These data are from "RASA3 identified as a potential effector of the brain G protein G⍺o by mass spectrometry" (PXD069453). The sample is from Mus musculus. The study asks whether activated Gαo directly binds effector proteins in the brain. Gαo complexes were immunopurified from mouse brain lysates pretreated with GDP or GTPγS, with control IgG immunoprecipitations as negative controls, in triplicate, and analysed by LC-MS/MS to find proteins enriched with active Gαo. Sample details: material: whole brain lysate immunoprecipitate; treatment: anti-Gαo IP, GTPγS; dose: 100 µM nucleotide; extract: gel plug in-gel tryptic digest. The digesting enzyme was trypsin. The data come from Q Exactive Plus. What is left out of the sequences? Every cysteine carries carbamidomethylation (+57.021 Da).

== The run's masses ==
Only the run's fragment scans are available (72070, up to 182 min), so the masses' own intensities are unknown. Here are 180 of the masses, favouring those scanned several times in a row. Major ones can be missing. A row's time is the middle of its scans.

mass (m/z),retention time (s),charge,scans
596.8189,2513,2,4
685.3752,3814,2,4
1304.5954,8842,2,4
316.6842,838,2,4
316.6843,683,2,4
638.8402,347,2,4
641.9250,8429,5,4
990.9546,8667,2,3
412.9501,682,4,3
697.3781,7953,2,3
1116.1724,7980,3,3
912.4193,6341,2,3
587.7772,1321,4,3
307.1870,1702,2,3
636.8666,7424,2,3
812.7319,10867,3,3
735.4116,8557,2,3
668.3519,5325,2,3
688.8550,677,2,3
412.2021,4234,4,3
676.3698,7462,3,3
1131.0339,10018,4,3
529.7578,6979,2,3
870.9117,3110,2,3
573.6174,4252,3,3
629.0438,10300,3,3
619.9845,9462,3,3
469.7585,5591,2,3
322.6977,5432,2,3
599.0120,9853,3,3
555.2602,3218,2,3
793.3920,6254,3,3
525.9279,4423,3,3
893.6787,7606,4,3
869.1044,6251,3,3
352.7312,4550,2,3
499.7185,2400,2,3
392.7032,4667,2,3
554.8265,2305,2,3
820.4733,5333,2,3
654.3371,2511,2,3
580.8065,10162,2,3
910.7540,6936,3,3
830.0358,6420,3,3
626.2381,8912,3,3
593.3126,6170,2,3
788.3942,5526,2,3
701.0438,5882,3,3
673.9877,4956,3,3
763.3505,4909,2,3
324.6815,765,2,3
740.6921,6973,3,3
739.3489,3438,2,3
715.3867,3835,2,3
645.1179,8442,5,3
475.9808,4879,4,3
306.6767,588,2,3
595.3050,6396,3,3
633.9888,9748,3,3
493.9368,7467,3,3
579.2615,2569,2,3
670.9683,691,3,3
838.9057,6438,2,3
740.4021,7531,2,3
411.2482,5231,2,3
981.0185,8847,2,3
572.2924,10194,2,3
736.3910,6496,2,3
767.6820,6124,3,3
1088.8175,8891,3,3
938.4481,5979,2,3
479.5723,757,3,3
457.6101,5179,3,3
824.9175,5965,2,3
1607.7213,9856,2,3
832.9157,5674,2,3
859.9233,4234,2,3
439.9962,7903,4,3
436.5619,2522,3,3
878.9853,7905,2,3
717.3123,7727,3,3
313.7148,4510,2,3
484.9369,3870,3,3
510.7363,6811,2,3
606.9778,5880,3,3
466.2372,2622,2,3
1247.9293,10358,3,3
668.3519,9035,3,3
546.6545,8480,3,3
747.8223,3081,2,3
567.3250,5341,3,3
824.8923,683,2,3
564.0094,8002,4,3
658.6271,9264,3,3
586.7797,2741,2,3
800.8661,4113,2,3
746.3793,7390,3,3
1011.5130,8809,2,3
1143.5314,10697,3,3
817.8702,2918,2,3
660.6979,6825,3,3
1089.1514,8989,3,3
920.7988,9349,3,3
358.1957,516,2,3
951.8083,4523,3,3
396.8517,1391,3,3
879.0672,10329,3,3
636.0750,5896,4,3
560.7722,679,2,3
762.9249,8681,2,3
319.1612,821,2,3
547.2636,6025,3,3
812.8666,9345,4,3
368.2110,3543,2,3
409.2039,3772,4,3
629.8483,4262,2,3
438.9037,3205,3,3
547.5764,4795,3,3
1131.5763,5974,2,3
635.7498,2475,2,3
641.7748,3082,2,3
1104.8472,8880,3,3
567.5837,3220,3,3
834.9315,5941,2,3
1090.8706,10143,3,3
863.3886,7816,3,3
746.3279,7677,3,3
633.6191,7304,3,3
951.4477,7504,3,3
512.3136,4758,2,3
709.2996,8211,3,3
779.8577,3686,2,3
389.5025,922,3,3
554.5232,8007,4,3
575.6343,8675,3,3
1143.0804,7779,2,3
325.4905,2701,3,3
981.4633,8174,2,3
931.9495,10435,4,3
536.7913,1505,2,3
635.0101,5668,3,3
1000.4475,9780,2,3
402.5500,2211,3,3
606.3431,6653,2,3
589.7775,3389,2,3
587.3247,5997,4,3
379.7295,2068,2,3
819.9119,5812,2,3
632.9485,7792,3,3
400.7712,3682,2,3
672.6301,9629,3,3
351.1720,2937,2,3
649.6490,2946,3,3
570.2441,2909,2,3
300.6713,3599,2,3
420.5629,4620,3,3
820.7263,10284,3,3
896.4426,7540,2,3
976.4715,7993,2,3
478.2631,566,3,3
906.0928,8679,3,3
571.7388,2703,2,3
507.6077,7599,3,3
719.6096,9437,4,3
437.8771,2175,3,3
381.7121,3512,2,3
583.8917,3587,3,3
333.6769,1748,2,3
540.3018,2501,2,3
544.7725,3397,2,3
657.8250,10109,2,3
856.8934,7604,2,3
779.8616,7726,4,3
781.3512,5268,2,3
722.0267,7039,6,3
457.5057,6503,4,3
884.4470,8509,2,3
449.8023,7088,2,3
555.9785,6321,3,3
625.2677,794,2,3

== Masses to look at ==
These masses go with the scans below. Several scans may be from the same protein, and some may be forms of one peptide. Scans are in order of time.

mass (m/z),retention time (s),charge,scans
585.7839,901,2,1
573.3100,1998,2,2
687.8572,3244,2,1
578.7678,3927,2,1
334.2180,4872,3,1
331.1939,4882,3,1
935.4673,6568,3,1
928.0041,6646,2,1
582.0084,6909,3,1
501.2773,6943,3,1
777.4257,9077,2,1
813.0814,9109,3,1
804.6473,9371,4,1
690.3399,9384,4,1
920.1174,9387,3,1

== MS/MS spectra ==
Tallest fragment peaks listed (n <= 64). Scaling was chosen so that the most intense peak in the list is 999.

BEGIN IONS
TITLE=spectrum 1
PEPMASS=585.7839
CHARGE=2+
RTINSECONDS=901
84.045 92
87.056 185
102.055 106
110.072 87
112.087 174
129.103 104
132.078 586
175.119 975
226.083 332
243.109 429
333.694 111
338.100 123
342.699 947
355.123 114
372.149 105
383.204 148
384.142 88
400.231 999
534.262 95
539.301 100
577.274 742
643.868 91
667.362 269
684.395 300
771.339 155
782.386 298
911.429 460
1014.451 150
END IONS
Ion assignments: y1 +R (175.119) | y3 +PQ (400.231) | y5 +QR (684.395) | y5^2 (342.699) | b2 +NQ (243.109) | b3 +E (372.149) | b6 +DQR (771.339) | y3-NH3 (383.204) | y4-NH3 (539.301) | y5-NH3 (667.362) | y6-NH3 (782.386) | y7-NH3 (911.429) | b2-NH3 (226.083) | b3-NH3 (355.123) | a1 (87.056) | prec-NH3^2 (577.274) | immonium E-H2O (84.045) | immonium E (102.055) | immonium R-NH3 (112.087)
Potential peptides: {"NQEDQRPQR": "99%"}

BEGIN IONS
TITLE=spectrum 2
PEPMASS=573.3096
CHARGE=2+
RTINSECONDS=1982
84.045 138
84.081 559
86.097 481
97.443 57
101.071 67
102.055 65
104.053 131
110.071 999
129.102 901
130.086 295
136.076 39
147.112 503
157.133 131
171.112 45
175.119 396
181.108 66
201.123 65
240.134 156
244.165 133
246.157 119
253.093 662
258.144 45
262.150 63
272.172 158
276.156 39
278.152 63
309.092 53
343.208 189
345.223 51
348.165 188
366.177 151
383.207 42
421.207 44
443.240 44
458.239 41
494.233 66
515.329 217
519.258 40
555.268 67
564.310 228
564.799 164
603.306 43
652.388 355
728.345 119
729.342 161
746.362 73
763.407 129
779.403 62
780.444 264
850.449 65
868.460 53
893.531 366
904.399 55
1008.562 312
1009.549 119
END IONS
Ion assignments: y1 +R (175.119) | y2 +A (246.157) | y3 +V (345.223) | y5 +AV (515.329) | y6 +H (652.388) | y7 +Q (780.444) | y8 +L (893.531) | y9 +D (1008.562) | b2 +HD (253.093) | b3 +L (366.177) | b4 +Q (494.233) | b3-H2O (348.165) | prec-H2O^2 (564.310) | prec-NH3^2 (564.799) | int. AV (171.112) | immonium Q-NH3 (84.045) | immonium L/I (86.097) | immonium Q (101.071) | immonium H (110.071)
Potential peptides: {"HDLQHAVVAR": "99%"}

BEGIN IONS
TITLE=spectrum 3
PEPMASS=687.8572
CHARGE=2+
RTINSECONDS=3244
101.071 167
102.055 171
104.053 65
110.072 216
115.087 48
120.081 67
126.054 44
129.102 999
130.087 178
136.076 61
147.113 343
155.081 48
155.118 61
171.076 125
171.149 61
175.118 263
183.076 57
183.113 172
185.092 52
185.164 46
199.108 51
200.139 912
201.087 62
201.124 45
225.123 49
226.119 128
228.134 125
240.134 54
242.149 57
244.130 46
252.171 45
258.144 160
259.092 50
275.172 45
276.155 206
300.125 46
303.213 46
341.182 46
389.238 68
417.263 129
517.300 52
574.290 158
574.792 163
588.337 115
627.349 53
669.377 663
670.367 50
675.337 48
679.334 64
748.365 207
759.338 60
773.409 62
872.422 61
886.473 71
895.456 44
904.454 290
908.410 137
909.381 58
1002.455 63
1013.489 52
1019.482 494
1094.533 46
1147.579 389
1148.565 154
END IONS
Ion assignments: y1 +K (147.113) | y2 +E (276.155) | y3 +I (389.238) | y4 +Q (517.300) | y5 +A (588.337) | y6 +C (748.365) | y8 +GV (904.454) | y9 +D (1019.482) | y10 +K (1147.579) | y10^2 (574.290) | b2 +NI (228.134) | b6 (627.349) | y1-H2O (129.102) | y1-NH3 (130.087) | y2-H2O (258.144) | y9-NH3 (1002.455) | a2 (200.139) | prec-NH3^2 (679.334) | int. QI (242.149) | int. KD (244.130) | immonium Q (101.071) | immonium E (102.055) | y10^2 isotope (574.792)
Potential peptides: {"NIKDGVCAQIEK": "99%"}

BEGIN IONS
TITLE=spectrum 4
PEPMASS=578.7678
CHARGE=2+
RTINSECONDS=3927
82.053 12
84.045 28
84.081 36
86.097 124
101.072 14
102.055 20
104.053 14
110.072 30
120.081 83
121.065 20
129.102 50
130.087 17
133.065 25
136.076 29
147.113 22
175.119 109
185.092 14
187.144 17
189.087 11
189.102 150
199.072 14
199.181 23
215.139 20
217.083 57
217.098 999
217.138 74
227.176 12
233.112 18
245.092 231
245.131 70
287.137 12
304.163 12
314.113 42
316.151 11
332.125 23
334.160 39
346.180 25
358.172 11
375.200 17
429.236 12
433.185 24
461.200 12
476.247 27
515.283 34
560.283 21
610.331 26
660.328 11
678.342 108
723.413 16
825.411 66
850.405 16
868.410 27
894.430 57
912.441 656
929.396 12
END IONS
Ion assignments: no assignments
Potential peptides: not identified

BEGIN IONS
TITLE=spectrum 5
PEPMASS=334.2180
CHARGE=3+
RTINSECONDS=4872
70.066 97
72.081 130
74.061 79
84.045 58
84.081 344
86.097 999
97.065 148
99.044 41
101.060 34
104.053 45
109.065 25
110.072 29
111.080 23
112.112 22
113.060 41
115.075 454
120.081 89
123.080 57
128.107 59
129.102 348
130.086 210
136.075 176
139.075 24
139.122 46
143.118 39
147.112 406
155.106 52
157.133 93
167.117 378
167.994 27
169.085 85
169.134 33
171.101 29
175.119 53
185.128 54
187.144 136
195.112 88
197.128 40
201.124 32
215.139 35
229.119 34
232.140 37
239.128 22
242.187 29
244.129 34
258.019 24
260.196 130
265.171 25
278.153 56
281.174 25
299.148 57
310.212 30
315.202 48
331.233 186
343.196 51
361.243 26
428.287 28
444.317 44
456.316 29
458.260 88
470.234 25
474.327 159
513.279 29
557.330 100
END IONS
Ion assignments: y1 +K (147.112) | y1^2 (74.061) | y2 +L (260.196) | y3 +A (331.233) | y4 +I (444.317) | b2 +TL (215.139) | b4 +KD (458.260) | b5 +V (557.330) | y1-H2O (129.102) | y1-NH3 (130.086) | y2-H2O (242.187) | b2-H2O (197.128) | a2 (187.144) | int. KDV (343.196) | immonium V (72.081) | immonium K-NH3 (84.081) | immonium L/I (86.097)
Potential peptides: {"TLKDVIALK": "99%"}

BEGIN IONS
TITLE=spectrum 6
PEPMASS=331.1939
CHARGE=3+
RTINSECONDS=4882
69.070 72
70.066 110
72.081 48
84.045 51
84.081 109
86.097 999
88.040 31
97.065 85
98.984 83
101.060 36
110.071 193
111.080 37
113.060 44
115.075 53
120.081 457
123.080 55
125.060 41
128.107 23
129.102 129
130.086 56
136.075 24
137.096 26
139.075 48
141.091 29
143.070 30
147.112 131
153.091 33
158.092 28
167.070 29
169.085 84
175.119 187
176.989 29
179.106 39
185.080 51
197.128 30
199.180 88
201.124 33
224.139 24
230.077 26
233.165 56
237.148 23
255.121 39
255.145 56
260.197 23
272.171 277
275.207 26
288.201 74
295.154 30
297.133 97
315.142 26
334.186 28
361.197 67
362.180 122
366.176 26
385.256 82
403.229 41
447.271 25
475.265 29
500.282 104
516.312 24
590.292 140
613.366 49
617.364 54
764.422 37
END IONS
Ion assignments: y1 +R (175.119) | y2 +P (272.171) | y3 +I (385.256) | y4 +D (500.282) | y5 +I (613.366) | y1-NH3 (158.092) | y2-NH3 (255.145) | b2-H2O (224.139) | b3-H2O (361.197) | b3-NH3 (362.180) | b4-NH3 (475.265) | b5-NH3 (590.292) | b5-H2O^2 (295.154) | int. HID (366.176) | immonium P (70.066) | immonium Q-NH3 (84.045) | immonium L/I (86.097) | immonium D (88.040) | immonium H (110.071)
Potential peptides: {"QIHIDIPR": "99%"}

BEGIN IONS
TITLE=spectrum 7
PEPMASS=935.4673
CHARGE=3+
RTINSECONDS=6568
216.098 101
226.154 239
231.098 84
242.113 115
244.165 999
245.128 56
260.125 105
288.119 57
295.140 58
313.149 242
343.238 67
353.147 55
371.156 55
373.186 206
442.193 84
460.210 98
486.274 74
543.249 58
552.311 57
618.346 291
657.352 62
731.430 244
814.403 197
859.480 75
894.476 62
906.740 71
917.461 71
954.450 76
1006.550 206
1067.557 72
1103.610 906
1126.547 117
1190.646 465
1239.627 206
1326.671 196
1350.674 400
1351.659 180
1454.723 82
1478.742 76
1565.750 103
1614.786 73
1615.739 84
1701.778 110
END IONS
Ion assignments: y2 +PK (244.165) | y3 +V (343.238) | y6 +STS (618.346) | y7 +L (731.430) | y8 +Q (859.480) | y9 +F (1006.550) | y10 +P (1103.610) | y10^2 (552.311) | y11 +S (1190.646) | y12 +C (1350.674) | y13 +Q (1478.742) | y14 +S (1565.750) | b3 +TAS (260.125) | b5 +AE (460.210) | b8 +TPR (814.403) | b11 +PSQ (1126.547) | b12 +L (1239.627) | b13 +S (1326.671) | b14 +Q (1454.723) | b16 +CS (1701.778) | y2-H2O (226.154) | b3-H2O (242.113) | b4-H2O (313.149) | b5-H2O (442.193) | b6-H2O (543.249) | int. SQ (216.098) | int. ET (231.098) | int. PF (245.128) | int. SAE (288.119) | int. PFQ (373.186) | int. PFQL (486.274)
Potential peptides: {"TASAETPRPSQLSQCSPFQLSTSVPK": "99%"}

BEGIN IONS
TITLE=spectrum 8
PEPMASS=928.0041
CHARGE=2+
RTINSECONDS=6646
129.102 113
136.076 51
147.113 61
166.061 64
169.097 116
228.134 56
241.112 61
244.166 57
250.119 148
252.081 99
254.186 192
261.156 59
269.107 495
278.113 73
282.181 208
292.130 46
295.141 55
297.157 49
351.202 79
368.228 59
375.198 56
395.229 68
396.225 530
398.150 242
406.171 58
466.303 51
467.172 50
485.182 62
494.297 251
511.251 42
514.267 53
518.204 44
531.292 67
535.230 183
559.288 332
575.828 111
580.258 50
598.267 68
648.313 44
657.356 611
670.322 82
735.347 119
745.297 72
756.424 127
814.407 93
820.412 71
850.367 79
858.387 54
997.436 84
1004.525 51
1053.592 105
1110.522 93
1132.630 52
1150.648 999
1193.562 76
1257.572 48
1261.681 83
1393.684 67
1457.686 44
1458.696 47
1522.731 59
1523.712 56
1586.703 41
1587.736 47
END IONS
Ion assignments: no assignments
Potential peptides: unassigned

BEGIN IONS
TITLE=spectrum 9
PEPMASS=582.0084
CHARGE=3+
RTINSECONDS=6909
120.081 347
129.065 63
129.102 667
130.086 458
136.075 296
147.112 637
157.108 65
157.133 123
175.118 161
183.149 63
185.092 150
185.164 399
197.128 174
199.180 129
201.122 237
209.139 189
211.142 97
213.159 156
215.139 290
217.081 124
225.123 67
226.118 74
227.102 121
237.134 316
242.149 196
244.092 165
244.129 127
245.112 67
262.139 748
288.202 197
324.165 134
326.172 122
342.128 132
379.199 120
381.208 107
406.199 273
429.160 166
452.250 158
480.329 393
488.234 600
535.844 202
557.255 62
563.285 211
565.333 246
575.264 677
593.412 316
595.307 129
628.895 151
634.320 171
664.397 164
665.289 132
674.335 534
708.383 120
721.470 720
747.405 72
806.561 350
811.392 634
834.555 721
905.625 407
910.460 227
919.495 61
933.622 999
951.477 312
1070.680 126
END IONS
Ion assignments: y1 +K (147.112) | y2 +D (262.139) | y4 +PE (488.234) | y5 +S (575.264) | y6 +V (674.335) | y7 +H (811.392) | y7^2 (406.199) | y8 +V (910.460) | b4 (480.329) | b5 +L (593.412) | b6 +Q (721.470) | b7 +L (834.555) | b8 +V (933.622) | b9 +H (1070.680) | b9^2 (535.844) | b11^2 +VS (628.895) | y1-H2O (129.102) | y1-NH3 (130.086) | y2-H2O (244.129) | y2-NH3 (245.112) | y5-H2O (557.255) | b2-NH3 (237.134) | b3-H2O^2 (175.118) | b5-H2O^2 (288.202) | a7 (806.561) | a8 (905.625) | int. PL-CO (183.149) | int. SP (185.092) | int. LV-CO (185.164) | int. PL (211.142) | int. LV (213.159) | int. PE (227.102) | int. LQ (242.149) | int. HVS (324.165) | int. PED (342.128) | int. SPED (429.160)
Potential peptides: {"RPLILQLVHVSPEDK": "99%"}

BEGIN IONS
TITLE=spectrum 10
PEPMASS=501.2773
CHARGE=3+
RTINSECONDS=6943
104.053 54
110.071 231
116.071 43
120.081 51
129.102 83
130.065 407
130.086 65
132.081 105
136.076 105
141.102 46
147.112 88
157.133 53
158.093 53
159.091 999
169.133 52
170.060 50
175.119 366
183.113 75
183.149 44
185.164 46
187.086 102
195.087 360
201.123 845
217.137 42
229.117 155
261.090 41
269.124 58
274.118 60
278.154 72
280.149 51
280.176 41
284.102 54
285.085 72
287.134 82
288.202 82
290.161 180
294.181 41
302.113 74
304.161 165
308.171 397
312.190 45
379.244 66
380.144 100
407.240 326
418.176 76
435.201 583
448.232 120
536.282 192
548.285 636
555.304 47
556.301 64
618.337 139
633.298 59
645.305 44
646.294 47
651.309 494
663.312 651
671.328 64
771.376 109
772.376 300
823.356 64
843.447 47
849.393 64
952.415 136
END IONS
Ion assignments: y1 +R (175.119) | y4 +AMA (448.232) | y6 +GL (618.337) | y8 +PQ (843.447) | y1-NH3 (158.093) | a2 (157.133) | immonium M (104.053) | immonium Y (136.076)
Potential peptides: {"LAPITYPQGLAMAR": "90%"}

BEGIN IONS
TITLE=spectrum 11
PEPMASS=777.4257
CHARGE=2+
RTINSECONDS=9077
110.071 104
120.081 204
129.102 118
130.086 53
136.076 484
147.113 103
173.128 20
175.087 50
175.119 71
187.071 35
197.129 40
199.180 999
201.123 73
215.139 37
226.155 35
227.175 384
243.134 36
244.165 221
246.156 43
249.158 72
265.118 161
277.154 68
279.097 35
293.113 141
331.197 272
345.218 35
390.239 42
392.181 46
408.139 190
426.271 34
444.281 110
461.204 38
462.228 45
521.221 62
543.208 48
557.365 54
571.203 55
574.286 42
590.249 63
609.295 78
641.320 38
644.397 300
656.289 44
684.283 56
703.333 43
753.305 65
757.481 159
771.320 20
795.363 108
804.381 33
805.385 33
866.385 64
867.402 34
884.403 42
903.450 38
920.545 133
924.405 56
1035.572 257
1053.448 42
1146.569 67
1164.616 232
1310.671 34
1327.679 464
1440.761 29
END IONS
Ion assignments: y1 +K (147.113) | y2 +P (244.165) | y3 +S (331.197) | y4 +L (444.281) | y5 +I (557.365) | y6 +S (644.397) | y7 +I (757.481) | y8 +Y (920.545) | y9 +D (1035.572) | y10 +E (1164.616) | y11 +Y (1327.679) | y12 +I (1440.761) | b2 +II (227.175) | b3 +Y (390.239) | y1-H2O (129.102) | y1-NH3 (130.086) | y2-H2O (226.155) | y4-H2O (426.271) | a2 (199.180) | int. IS-CO (173.128) | int. IS (201.123) | int. IY-CO (249.158) | int. YE-CO (265.118) | int. IY (277.154) | int. DY (279.097) | int. YE (293.113) | int. DYI (392.181) | int. YED (408.139) | int. IYED (521.221) | int. YEDY (571.203) | immonium Y (136.076)
Potential peptides: {"IIYEDYISILSPK": "99%"}

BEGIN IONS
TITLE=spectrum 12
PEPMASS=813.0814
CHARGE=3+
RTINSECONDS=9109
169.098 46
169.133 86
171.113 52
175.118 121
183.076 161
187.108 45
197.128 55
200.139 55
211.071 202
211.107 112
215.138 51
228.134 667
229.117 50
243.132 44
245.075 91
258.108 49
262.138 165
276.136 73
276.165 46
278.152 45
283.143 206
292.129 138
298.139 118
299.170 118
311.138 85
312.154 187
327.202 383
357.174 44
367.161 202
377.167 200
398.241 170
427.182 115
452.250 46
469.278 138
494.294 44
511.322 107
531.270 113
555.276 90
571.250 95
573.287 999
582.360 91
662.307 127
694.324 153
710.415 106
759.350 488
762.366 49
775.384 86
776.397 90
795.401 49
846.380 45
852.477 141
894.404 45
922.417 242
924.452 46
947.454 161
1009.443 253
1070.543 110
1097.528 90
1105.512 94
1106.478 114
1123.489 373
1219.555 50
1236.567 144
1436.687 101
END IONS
Ion assignments: y2 +DK (262.138) | y3 +D (377.167) | y5 +PV (573.287) | y7 +GE (759.350) | y8 +Y (922.417) | y9 +S (1009.443) | y10 +N (1123.489) | y11 +L (1236.567) | y13 +SL (1436.687) | y21^3 (775.384) | b2 +IN (228.134) | b3 +V (327.202) | b5 +LA (511.322) | b6 +A (582.360) | b7 +Q (710.415) | y5-H2O (555.276) | y11-NH3 (1219.555) | b2-NH3 (211.107) | b5-NH3 (494.294) | a2 (200.139) | int. PV-CO (169.133) | int. PV (197.128) | int. QY (292.129) | int. PVD (312.154) | int. NVLA (398.241) | int. PVDD (427.182)
Potential peptides: {"INVLAAQYQSLLNSYGEPVDDK": "99%"}

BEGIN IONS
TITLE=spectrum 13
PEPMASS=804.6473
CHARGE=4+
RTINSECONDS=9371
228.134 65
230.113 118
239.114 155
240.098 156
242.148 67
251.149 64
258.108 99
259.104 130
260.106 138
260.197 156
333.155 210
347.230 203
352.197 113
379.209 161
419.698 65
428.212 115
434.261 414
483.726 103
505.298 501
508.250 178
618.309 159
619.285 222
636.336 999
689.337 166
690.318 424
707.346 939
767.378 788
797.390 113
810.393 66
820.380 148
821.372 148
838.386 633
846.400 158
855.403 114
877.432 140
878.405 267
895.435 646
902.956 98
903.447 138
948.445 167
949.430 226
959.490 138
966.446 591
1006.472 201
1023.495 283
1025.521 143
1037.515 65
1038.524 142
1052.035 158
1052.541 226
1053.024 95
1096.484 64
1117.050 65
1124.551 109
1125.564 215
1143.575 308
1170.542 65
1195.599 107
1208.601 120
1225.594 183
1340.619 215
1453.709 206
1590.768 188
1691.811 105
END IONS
Ion assignments: y2 +LK (260.197) | y3 +S (347.230) | y4 +S (434.261) | y5 +A (505.298) | y6 +M (636.336) | y7 +M (767.378) | y8 +Q (895.435) | y9 +Q (1023.495) | y10 +T (1124.551) | y11 +T (1225.594) | y12 +D (1340.619) | y13 +L (1453.709) | y14 +H (1590.768) | y15 +T (1691.811) | y15^2 (846.400) | y16^2 +L (902.956) | y17^2 +L (959.490) | y19^2 +GQ (1052.035) | y20^2 +F (1125.564) | y24^3 (903.447) | b2 +QL (242.148) | b3 +H (379.209) | b4 +E (508.250) | b6 +QA (707.346) | b7 +M (838.386) | b7^2 (419.698) | b8 +Q (966.446) | b8^2 (483.726) | b10 +FG (1170.542) | y8-H2O (877.432) | y8-NH3 (878.405) | y9-NH3 (1006.472) | y20-NH3^2 (1117.050) | b5-NH3 (619.285) | b6-H2O (689.337) | b6-NH3 (690.318) | b7-H2O (820.380) | b7-NH3 (821.372) | b8-H2O (948.445) | b8-NH3 (949.430) | b9-NH3 (1096.484) | b18-H2O^2 (1037.515) | a7 (810.393) | int. TQ (230.113) | int. TH (239.114) | int. EQ-H2O (240.098) | int. LH (251.149) | int. EQ (258.108) | int. MQ (260.106) | int. QFG (333.155) | int. LTH (352.197) | y19^2 isotope (1052.541)
Potential peptides: {"QLHEQAMQFGQLLTHLDTTQQMMASSLK": "99%"}

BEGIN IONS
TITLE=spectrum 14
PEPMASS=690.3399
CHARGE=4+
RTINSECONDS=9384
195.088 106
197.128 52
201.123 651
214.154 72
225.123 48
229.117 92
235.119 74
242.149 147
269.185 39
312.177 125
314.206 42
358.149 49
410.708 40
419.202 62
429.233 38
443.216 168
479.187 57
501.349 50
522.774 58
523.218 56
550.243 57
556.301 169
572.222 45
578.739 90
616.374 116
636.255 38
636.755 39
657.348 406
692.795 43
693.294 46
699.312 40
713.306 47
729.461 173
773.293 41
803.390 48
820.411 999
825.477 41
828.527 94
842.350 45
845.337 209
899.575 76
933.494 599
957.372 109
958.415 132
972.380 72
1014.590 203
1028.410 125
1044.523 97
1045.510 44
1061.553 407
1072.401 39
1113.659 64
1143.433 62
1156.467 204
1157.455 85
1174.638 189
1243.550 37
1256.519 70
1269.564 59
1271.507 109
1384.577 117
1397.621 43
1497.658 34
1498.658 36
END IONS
Ion assignments: y2 +HR (312.177) | y3 +M (443.216) | y4 +L (556.301) | y5 +T (657.348) | y6 +Y (820.411) | y6^2 (410.708) | y7 +I (933.494) | y8 +Q (1061.553) | y9 +L (1174.638) | b2 +SL (201.123) | b3 +L (314.206) | b4 +D (429.233) | y6-NH3 (803.390) | y8-NH3 (1044.523) | int. QL-CO (214.154) | int. LD (229.117) | int. PH (235.119) | int. QL (242.149) | int. PSPH (419.202) | int. PSPHM (550.243) | int. PSPHMY (713.306) | int. PHMYED (773.293)
Potential peptides: {"SLLDPSPHMYEDAQLQIYTLMHR": "99%"}
Likely co-fragmented peptide: GHYTEGAELVDAVLDVVRK (3+, m/z 691.03): b2 (195.088) | b3 (358.149) | y4 (501.349) | y5 (616.374) | y6 (729.461) | y7 (828.527) | b8 (845.337) | y9 (1014.590) | y10 (1113.659) | b12 (1243.550)

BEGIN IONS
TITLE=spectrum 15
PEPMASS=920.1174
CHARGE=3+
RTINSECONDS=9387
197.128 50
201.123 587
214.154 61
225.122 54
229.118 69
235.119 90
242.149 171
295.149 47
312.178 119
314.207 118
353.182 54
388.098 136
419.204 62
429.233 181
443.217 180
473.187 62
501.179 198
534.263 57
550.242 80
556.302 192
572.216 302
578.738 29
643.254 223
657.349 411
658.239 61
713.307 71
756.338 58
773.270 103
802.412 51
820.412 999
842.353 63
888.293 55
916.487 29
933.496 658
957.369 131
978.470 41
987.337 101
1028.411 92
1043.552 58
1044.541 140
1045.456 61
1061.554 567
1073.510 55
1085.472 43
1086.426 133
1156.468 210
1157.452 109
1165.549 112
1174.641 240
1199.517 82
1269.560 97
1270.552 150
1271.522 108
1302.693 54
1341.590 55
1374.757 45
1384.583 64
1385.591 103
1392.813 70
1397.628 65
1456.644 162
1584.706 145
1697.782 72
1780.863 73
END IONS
The same neutral mass as scan 14, in a different charge state and at about the same time. The peaks in common include that scan's y2, y3, y4, y5, y6, y7, y8 and y9.
Ion assignments: y2 +HR (312.178) | y3 +M (443.217) | y4 +L (556.302) | y5 +T (657.349) | y6 +Y (820.412) | y7 +I (933.496) | y8 +Q (1061.554) | y9 +L (1174.641) | y10 +Q (1302.693) | y14 (1780.863) | y17^2 +PHM (1073.510) | y19^2 +PS (1165.549) | b2 +SL (201.123) | b3 +L (314.207) | b4 +D (429.233) | b9 (978.470) | b12 +YED (1385.591) | b13 +A (1456.644) | b14 +Q (1584.706) | b15 +L (1697.782) | y2-NH3 (295.149) | y8-H2O (1043.552) | int. QL-CO (214.154) | int. LD (229.118) | int. PH (235.119) | int. QL (242.149) | int. PSPH (419.204) | int. PSPHM (550.242) | int. PSPHMY (713.307)
Potential peptides: {"SLLDPSPHMYEDAQLQIYTLMHR": "99%"}

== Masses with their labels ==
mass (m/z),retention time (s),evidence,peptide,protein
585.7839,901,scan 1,NQEDQRPQR,Rgs20
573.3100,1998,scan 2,HDLQHAVVAR,Cntnap2
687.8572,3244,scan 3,NIKDGVCAQIEK,Camkv
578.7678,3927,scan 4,unknown,-
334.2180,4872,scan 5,TLKDVIALK,Cntnap2
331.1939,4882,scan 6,QIHIDIPR,Tbc1d22b
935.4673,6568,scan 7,TASAETPRPSQLSQCSPFQLSTSVPK,Sipa1l3
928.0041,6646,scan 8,unknown,-
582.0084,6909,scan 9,RPLILQLVHVSPEDK,Dnm1l
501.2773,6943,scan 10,LAPITYPQGLAMAR,Rac3
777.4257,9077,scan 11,IIYEDYISILSPK,Rgs20
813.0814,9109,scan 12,INVLAAQYQSLLNSYGEPVDDK,Dnm1l
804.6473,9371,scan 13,QLHEQAMQFGQLLTHLDTTQQMMASSLK,Dctn2
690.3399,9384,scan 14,SLLDPSPHMYEDAQLQIYTLMHR,Rgs17
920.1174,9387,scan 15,SLLDPSPHMYEDAQLQIYTLMHR,Rgs17

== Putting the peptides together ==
- Scans 1 and 11: 2 peptides of Regulator of G-protein signaling 20 (Rgs20, Q9QZB1). These scans cover residues 76-84 and 164-176 of its 239 residues.
- Scans 2 and 5: 2 peptides of Contactin-associated protein-like 2 (Cntnap2, Q9CPW0). These scans cover residues 148-157 and 207-215 of its 1332 residues.
- Scans 9 and 12: 2 peptides of Dynamin-1-like protein (Dnm1l, Q8K1M6). These scans cover residues 61-75 and 308-329 of its 736 residues.